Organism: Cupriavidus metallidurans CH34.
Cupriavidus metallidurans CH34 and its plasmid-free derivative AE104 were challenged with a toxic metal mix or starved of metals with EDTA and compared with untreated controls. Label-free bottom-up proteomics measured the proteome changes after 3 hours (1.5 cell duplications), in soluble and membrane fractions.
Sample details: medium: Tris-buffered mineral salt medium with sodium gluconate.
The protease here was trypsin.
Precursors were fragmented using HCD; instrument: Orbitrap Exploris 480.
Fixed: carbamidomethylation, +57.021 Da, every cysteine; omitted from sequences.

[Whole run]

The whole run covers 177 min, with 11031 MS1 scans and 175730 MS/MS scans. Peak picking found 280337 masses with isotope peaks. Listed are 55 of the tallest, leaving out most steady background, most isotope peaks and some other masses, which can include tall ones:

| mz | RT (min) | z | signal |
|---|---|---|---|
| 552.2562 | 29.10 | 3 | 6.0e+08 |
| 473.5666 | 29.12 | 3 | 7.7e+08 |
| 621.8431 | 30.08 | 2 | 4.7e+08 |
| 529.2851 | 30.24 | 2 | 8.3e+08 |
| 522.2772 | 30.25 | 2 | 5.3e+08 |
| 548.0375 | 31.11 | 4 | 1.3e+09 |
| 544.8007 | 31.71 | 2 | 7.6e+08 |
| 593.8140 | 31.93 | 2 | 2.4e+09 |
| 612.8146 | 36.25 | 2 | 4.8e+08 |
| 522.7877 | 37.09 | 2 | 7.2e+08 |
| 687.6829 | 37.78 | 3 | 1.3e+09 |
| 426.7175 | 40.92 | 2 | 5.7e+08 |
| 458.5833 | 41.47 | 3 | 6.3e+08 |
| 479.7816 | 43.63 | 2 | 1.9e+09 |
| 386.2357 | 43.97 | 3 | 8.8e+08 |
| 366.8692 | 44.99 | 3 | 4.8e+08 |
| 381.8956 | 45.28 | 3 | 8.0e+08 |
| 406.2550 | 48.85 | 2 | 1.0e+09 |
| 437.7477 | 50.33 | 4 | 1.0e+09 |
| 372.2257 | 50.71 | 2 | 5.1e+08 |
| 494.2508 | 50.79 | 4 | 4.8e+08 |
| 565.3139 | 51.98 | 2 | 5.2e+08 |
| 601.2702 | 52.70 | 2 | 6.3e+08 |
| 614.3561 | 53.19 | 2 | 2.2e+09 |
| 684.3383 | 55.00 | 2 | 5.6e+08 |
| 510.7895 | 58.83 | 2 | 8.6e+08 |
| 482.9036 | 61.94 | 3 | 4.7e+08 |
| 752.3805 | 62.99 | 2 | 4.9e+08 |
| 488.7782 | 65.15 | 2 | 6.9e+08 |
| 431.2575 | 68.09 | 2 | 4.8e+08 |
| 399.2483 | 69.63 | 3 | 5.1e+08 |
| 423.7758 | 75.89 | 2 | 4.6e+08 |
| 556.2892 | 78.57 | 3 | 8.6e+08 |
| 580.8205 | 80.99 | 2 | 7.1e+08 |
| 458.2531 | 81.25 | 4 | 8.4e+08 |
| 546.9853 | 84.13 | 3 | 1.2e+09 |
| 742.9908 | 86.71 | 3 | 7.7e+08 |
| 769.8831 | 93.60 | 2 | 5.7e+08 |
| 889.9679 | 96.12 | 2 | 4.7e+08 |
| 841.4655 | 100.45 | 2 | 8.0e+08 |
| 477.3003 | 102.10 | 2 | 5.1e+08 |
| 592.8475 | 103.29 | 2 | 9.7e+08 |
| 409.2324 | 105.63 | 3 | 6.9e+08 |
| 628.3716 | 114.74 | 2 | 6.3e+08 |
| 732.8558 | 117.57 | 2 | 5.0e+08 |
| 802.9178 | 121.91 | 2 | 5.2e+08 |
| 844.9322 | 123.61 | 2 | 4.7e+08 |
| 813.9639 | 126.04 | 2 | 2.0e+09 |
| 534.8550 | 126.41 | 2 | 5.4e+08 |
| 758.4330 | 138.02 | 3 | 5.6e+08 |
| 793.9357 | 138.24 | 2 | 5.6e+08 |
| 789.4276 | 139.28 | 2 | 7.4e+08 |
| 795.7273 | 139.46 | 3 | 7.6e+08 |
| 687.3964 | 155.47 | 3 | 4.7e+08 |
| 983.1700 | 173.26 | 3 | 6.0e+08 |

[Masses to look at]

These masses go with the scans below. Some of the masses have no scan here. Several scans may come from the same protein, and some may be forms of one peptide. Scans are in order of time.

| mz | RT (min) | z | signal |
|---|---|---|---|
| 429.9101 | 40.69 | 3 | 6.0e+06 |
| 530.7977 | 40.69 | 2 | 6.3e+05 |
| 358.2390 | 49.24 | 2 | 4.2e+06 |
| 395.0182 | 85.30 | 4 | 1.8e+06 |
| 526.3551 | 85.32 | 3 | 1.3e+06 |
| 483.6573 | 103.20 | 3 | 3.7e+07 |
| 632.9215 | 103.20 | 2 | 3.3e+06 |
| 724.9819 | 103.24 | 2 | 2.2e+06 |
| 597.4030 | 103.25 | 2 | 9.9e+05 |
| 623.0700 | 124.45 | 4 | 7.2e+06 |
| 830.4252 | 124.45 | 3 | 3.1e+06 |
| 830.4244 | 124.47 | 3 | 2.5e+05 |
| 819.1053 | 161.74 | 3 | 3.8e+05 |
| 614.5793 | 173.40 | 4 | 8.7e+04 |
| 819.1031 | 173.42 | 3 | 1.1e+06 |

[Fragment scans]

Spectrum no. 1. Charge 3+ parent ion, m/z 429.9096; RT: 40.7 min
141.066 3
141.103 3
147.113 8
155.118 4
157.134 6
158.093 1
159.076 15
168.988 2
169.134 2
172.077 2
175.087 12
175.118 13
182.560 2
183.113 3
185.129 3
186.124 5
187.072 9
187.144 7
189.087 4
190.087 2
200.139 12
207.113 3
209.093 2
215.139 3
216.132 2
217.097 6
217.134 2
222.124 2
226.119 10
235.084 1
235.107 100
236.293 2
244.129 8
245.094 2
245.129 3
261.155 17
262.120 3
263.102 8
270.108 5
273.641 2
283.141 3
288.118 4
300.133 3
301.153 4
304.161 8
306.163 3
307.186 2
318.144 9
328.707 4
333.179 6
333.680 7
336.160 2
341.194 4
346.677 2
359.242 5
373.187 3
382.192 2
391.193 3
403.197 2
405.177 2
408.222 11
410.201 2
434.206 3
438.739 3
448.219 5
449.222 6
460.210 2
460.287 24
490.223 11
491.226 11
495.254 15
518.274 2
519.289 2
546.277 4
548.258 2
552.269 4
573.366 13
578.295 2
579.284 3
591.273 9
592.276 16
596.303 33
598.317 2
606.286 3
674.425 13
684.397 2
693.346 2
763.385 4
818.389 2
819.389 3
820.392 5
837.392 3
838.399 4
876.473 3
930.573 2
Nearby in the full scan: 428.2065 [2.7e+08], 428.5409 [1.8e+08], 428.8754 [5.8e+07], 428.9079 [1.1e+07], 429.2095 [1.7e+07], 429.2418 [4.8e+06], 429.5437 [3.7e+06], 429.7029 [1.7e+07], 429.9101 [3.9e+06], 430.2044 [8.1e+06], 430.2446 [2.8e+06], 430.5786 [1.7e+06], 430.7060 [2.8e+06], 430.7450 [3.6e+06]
Plausible peptides: no peptide assigned

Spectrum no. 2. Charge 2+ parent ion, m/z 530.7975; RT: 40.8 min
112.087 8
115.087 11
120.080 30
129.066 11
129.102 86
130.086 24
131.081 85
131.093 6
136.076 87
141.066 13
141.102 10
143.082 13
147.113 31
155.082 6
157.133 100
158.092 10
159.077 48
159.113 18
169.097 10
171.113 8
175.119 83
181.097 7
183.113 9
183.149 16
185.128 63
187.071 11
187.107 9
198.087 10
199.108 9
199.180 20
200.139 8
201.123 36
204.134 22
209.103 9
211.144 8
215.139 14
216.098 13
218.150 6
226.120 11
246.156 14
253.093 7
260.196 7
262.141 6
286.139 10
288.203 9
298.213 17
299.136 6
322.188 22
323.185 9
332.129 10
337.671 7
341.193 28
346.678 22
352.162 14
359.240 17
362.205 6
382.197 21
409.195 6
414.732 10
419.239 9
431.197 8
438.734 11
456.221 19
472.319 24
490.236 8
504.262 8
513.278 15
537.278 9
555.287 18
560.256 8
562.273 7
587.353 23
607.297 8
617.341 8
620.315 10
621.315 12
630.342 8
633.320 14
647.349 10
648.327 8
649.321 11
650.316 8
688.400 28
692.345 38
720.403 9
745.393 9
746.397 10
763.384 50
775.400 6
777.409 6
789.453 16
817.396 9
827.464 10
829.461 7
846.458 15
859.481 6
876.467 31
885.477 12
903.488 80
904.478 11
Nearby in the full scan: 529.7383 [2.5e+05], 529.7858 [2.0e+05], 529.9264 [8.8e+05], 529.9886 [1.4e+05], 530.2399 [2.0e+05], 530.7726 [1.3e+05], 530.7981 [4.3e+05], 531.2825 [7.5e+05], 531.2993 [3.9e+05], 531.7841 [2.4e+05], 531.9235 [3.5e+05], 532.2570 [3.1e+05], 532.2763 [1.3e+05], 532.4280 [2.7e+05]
Plausible peptides: {"AIIAHVDHGK": "confident, 99%"}
Annotation:
ion	m/z
y1	147.113
y2	204.134
y3	341.193
y4	456.221
y5	555.287
y6	692.345
y6++	346.678
y7	763.384
y7++	382.197
y8	876.467
y8++	438.734
b2	185.128
b3	298.213
b7	720.403
y1-H2O	129.102
y1-NH3	130.086
y2-NH3	187.107
y3-H2O	323.185
y5-H2O	537.278
y6-H2O++	337.671
a2	157.133
int IAH	322.188
int HVD	352.162

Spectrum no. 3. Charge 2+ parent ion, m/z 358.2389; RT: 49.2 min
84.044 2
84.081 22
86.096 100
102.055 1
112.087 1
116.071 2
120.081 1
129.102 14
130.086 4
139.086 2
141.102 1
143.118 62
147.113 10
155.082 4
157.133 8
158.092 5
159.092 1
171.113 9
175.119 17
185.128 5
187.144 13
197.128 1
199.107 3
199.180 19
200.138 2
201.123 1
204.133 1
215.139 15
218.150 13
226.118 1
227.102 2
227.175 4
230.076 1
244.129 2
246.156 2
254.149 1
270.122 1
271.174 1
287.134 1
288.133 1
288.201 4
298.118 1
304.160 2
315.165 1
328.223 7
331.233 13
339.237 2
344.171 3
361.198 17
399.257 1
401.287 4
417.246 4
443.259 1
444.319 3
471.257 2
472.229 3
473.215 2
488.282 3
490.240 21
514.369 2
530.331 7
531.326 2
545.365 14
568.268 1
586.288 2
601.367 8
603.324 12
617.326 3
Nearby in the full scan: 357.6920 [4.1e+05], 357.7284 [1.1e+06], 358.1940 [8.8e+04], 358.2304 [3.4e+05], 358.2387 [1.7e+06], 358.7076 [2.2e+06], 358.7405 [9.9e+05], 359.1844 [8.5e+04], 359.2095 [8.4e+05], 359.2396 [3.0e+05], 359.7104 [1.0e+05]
Plausible peptides: {"GITILAK": "probable, 85%"}
Annotation:
ion	m/z
y1	147.113
y2	218.150
y3	331.233
y4	444.319
y5	545.365
b2	171.113
y1-H2O	129.102
y1-NH3	130.086
y2-H2O	200.138
y2-NH3	201.123
b3-H2O	254.149
a2	143.118
int LA-CO	157.133
int LA	185.128
int IT-CO	187.144
int IT-H2O	197.128
int IL-CO	199.180
int IT	215.139
int IL	227.175
int ITI	328.223
int TILA	399.257
imm. K-NH3	84.081
imm. L/I	86.096

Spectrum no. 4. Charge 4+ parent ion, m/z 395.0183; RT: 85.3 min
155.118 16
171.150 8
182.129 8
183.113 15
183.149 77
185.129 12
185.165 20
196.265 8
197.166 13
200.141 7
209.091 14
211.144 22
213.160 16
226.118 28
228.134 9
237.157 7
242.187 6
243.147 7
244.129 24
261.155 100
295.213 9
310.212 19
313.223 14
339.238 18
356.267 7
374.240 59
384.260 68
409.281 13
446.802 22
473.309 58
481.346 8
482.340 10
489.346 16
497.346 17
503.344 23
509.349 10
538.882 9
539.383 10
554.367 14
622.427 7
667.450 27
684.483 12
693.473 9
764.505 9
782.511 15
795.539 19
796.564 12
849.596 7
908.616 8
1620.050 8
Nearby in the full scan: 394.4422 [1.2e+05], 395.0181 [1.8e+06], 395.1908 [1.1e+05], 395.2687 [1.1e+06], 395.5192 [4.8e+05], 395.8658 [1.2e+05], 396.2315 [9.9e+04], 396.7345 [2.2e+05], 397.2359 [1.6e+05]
Plausible peptides: {"KALALGLKPIVVINK": "confident, 99%"}
Annotation:
ion	m/z
y2	261.155
y3	374.240
y4	473.309
y4++	237.157
y7	782.511
b2	200.141
b3	313.223
b4	384.260
b5	497.346
b6	554.367
b7	667.450
b8	795.539
b9++	446.802
b10++	503.344
y2-H2O	243.147
y2-NH3	244.129
b2-H2O	182.129
b2-NH3	183.113
b3-H2O	295.213
a4	356.267
int PI-CO	183.149
int AL	185.129
int IV-CO	185.165
int PI	211.144
int IV	213.160
int IN	228.134
int LK	242.187
int PIV	310.212
int LKP	339.238
int PIVV	409.281

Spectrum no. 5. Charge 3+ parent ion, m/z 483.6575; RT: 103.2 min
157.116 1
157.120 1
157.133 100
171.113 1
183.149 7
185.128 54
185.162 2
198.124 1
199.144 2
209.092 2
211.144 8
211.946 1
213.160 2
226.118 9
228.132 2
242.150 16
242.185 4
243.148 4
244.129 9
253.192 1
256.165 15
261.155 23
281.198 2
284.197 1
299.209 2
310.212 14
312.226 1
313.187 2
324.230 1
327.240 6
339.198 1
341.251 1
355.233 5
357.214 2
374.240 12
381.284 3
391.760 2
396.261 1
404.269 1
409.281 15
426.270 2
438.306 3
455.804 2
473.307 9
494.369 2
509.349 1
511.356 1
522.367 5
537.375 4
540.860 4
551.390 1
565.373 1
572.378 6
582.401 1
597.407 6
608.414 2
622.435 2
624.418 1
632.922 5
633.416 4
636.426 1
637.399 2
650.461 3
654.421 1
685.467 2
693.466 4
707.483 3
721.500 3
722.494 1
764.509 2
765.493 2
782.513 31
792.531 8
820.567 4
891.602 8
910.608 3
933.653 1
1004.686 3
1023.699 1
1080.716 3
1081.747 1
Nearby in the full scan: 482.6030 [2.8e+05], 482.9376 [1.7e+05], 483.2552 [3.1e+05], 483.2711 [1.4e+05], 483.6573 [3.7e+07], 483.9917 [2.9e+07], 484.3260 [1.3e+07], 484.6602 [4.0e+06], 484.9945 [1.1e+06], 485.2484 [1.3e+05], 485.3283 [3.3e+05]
Against scan 4, this peptide measures about 128.09 Da lighter. Shared peaks include that scan's y2, y3, y4 and y7. Shifted by that mass: that scan's b3 to 185.128 (b2 here), b4 to 256.165 (b3 here), b6 to 426.270 (b5 here).
Plausible peptides: {"ALALGLKPIVVINK": "confident, 99%"}
Annotation:
ion	m/z
y2	261.155
y3	374.240
y4	473.307
y5	572.378
y6	685.467
y7	782.513
y7++	391.760
y8	910.608
y8++	455.804
y9	1023.699
y10	1080.716
y10++	540.860
y11++	597.407
y12++	632.922
b2	185.128
b3	256.165
b5	426.270
b8	764.509
y2-NH3	244.129
y3-NH3	357.214
y7-NH3	765.493
a2	157.133
int LG	171.113
int PI-CO	183.149
int VV	199.144
int PI	211.144
int IV	213.160
int IN	228.132
int ALG	242.150
int LK	242.185
int LGL	284.197
int GLK	299.209
int PIV	310.212
int IVV	312.226
int LALG	355.233
int GLKP	396.261
int PIVV	409.281
int KPIV	438.306
int PIVVI	522.367

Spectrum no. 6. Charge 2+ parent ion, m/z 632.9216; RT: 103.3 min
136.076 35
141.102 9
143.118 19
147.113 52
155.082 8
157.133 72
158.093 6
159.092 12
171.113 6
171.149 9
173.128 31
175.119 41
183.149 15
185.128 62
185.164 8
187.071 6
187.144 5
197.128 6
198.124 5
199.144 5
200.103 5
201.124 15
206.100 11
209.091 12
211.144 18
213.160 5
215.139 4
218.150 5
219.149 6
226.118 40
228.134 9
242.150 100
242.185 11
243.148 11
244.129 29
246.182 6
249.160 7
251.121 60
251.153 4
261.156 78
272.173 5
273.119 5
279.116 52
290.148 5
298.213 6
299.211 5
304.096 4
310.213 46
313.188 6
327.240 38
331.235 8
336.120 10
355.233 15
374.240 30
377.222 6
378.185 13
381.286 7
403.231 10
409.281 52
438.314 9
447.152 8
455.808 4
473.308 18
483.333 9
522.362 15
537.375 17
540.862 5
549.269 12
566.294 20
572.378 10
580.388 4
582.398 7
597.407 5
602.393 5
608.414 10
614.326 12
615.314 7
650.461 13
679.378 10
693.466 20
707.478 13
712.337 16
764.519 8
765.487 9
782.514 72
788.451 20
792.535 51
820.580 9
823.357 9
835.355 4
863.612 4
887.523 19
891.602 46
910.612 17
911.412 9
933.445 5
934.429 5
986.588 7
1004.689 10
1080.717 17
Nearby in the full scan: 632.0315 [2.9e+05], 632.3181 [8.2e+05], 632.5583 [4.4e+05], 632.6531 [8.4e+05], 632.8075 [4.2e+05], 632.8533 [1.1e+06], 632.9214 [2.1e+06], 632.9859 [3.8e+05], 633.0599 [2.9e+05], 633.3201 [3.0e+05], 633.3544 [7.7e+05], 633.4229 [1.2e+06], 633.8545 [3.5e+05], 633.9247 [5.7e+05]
Compared with scan 5, this peptide measures about 184.12 Da lighter. The two peak together, so the shorter may have broken off the longer in the ion source. Shared peaks include that scan's y4, y5, y7, y8, y8++, y10, y10++ and y11++. Shifted by that mass: that scan's b5 to 242.150 (b3 here), b8 to 580.388 (b6 here).
Plausible peptides: {"ALGLKPIVVINK": "confident, 99%"}
Annotation:
ion	m/z
y1	147.113
y2	261.156
y3	374.240
y4	473.308
y5	572.378
y7	782.514
y8	910.612
y8++	455.808
y10	1080.717
y10++	540.862
y11++	597.407
b2	185.128
b3	242.150
b4	355.233
b5	483.333
b6	580.388
b7	693.466
b8	792.535
b9	891.602
b10	1004.689
y2-NH3	244.129
y7-NH3	765.487
a2	157.133
a4	327.240
a9	863.612
int LG-CO	143.118
int LG	171.113
int VV-CO	171.149
int PI-CO	183.149
int IV-CO	185.164
int VV	199.144
int PI	211.144
int IV	213.160
int IN	228.134
int LK	242.185
int PIV	310.213
int PIVV	409.281
int PIVVI	522.362

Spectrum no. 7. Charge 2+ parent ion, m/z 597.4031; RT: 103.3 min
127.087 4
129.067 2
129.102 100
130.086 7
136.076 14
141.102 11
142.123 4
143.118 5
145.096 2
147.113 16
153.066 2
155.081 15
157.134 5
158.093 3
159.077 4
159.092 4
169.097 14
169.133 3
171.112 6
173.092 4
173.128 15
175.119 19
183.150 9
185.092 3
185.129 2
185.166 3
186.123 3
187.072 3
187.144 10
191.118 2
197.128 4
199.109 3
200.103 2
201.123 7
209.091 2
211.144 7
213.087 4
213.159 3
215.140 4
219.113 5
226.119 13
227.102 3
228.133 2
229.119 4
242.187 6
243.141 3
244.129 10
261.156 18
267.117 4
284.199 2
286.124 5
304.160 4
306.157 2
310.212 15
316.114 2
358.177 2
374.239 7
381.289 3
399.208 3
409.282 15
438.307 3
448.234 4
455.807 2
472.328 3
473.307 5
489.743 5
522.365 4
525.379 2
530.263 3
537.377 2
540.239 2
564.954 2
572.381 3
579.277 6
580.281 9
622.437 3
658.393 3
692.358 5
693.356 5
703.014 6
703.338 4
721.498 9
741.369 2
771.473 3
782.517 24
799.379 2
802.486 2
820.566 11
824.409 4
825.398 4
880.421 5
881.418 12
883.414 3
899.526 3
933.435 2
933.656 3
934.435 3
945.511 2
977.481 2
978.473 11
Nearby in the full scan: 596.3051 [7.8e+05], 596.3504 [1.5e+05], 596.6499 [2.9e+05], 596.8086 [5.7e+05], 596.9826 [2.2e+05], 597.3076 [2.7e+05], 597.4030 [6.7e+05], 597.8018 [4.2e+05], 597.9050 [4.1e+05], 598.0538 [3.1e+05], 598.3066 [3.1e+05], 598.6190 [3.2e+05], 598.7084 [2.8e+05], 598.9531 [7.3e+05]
Against scan 6, this peptide measures about 71.04 Da lighter. Recurring here: scan 6's y1, y2, y3, y4, y5, y7 and y8++. Moved by the same mass: scan 6's b3 to 171.112 (b2 here), b4 to 284.199 (b3 here), b7 to 622.437 (b6 here), b8 to 721.498 (b7 here), b9 to 820.566 (b8 here).
Plausible peptides: {"LGLKPIVVINK": "confident, 99%"}
Annotation:
ion	m/z
y1	147.113
y2	261.156
y3	374.239
y4	473.307
y5	572.381
y7	782.517
y8++	455.807
b2	171.112
b3	284.199
b6	622.437
b7	721.498
b8	820.566
b9	933.656
y1-H2O	129.102
y1-NH3	130.086
y2-NH3	244.129
a2	143.118
int PIV	310.212
int PIVV	409.282
int KPIV	438.307
int PIVVI	522.365

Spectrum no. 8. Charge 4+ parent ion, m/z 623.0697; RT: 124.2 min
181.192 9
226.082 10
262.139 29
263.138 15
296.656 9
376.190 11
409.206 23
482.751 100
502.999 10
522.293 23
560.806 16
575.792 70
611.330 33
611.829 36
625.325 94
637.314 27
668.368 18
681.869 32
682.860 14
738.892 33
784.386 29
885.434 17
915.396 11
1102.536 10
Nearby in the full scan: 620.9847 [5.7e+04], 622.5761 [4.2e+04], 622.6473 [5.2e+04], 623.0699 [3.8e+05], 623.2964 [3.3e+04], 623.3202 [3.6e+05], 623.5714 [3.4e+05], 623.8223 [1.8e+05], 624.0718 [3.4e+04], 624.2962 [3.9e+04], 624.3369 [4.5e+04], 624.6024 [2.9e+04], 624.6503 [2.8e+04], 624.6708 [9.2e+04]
Plausible peptides: {"VDRPGARPDWVINQTFDLFDK": "confident, 99%"}
Annotation:
ion	m/z
y2	262.139
y3	409.206
y4	522.293
y5	637.314
y6	784.386
y7	885.434
b5++	263.138
b9++	482.751
b10++	575.792
b11++	625.325
b12++	681.869
b13++	738.892

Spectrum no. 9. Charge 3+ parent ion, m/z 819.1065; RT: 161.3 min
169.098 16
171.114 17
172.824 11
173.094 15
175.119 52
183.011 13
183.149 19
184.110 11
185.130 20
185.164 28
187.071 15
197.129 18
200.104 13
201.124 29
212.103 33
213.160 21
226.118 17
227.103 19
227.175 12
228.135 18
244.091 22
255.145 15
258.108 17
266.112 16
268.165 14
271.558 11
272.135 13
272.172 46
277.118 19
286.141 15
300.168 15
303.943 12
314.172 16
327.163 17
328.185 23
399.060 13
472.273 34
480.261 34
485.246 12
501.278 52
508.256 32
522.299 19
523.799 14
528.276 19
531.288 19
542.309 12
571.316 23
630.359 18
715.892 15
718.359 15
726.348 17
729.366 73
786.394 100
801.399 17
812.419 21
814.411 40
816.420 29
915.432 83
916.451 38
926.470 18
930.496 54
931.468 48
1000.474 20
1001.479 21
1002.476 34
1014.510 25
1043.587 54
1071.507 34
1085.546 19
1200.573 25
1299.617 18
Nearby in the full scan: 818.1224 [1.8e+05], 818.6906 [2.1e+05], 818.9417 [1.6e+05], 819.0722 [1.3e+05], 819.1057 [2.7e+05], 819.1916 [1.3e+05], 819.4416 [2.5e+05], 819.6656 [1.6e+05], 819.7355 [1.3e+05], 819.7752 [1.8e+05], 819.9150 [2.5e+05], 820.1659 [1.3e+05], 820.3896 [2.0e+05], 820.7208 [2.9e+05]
Plausible peptides: {"VLSM(+15.99)VDGVLLLVDAVEGPMPQTR": "confident, 99%"}
Annotation:
ion	m/z
y1	175.119
y4	501.278
y6	729.366
y7	786.394
y8	915.432
y9	1014.510
y10	1085.546
y11	1200.573
y12	1299.617
b2	213.160
b9	930.496
b10	1043.587
b5-H2O	528.276
a2	185.164
int VDA	286.141
int LVD	328.185
Probable second peptide in the scan: ALDQLEAAIEAAADAADADVEINR/3 at m/z 819.07, with b2 185.130, y4 531.288, y5 630.359, b8 812.419, y7 816.420

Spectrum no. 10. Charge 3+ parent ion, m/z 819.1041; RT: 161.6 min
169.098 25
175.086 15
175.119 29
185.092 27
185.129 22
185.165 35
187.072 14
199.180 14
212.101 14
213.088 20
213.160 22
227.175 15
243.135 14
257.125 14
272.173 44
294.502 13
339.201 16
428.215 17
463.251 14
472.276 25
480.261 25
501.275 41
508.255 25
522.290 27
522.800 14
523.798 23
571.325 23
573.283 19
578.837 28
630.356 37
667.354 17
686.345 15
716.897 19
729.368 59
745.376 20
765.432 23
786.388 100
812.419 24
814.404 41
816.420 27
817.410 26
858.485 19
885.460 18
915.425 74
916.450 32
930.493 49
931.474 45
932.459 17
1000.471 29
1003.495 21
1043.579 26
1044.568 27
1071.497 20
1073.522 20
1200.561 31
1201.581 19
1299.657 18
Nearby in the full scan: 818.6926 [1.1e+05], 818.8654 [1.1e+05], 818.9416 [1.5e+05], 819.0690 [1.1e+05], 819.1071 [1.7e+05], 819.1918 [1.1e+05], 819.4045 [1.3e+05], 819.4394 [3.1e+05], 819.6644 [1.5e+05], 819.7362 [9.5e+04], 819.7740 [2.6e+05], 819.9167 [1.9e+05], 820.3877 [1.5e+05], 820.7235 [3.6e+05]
Same precursor as scan 9 and at about the same time. The peaks in common include scan 9's b9, b10, y1, y4, y6, y7, y8 and y11.
Plausible peptides: {"VLSM(+15.99)VDGVLLLVDAVEGPMPQTR": "confident, 99%"}
Annotation:
ion	m/z
y1	175.119
y4	501.275
y6	729.368
y7	786.388
y8	915.425
y11	1200.561
b2	213.160
b8	817.410
b9	930.493
b10	1043.579
a2	185.165

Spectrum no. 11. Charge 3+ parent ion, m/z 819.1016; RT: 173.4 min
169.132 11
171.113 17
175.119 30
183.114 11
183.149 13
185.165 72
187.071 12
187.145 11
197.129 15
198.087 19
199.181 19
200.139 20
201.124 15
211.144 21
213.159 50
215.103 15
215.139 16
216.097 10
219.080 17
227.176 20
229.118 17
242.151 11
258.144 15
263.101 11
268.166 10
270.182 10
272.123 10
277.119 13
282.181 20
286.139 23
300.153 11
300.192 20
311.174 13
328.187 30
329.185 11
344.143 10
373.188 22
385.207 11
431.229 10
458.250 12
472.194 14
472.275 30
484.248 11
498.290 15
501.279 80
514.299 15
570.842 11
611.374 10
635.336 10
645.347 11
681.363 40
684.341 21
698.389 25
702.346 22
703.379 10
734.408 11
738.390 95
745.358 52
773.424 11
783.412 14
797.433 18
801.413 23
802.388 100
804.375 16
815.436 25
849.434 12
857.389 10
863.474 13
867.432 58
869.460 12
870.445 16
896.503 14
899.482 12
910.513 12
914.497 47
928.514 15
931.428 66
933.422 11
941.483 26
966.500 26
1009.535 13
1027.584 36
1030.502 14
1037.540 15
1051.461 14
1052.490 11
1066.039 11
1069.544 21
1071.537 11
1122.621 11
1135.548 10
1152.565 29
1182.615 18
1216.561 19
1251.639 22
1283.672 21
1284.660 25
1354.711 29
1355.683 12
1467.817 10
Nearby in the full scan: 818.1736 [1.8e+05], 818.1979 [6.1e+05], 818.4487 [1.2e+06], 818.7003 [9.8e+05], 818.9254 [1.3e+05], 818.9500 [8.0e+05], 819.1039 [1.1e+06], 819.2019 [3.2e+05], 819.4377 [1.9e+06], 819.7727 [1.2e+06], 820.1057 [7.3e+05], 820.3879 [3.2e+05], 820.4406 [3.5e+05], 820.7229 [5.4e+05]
The same precursor as scan 10, but 12 min later. A modification may sit on another residue here, which would move the fragments between the two sites. Shared peaks include scan 10's b2, y1 and y4.
Plausible peptides: {"VLSMVDGVLLLVDAVEGPM(+15.99)PQTR": "confident, 99%"}
Annotation:
ion	m/z
y1	175.119
y4	501.279
y6	745.358
y6++	373.188
y7	802.388
y8	931.428
y9	1030.502
y11	1216.561
b2	213.159
b3	300.192
b4	431.229
b7	702.346
b8	801.413
b9	914.497
b10	1027.584
y4-NH3	484.248
y6-CH4SO	681.363
y7-CH4SO	738.390
y8-CH4SO	867.432
y9-CH4SO	966.500
y10-CH4SO	1037.540
y11-CH4SO	1152.565
y12-CH4SO	1251.639
y20-H2O++	1069.544
b3-H2O	282.181
b7-H2O	684.341
b8-H2O	783.412
b9-H2O	896.503
a2	185.165
a8	773.424
int GVL	270.182
int VDG	272.123
int VDA	286.139
int AVE	300.153
int LVD	328.187
int DGVL	385.207

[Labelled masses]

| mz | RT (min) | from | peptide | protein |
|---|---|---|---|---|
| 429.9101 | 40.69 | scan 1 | no label | - |
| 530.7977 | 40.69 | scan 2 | AIIAHVDHGK | bipA |
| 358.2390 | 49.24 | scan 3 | GITILAK | bipA |
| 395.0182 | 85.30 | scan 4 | KALALGLKPIVVINK | bipA |
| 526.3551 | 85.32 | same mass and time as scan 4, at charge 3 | KALALGLKPIVVINK | bipA |
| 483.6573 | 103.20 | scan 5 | ALALGLKPIVVINK | bipA |
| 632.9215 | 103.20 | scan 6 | ALGLKPIVVINK | bipA |
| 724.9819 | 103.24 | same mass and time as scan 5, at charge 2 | ALALGLKPIVVINK | bipA |
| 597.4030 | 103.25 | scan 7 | LGLKPIVVINK | bipA |
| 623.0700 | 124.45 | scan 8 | VDRPGARPDWVINQTFDLFDK | bipA |
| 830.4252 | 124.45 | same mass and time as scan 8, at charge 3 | VDRPGARPDWVINQTFDLFDK | bipA |
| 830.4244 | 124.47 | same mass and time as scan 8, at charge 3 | VDRPGARPDWVINQTFDLFDK | bipA |
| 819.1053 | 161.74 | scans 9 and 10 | VLSM(+15.99)VDGVLLLVDAVEGPMPQTR | bipA |
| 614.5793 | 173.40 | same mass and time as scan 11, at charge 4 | VLSMVDGVLLLVDAVEGPM(+15.99)PQTR | bipA |
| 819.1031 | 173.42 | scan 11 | VLSMVDGVLLLVDAVEGPM(+15.99)PQTR | bipA |

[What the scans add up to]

- Scans 2, 3, 4, 5, 6, 7, 8, 9, 10 and 11: 8 peptides of Large ribosomal subunit assembly factor BipA (bipA, Q1LLS3). These scans cover residues 9-18, 53-59, 88-110 and 115-150 of its 607 residues.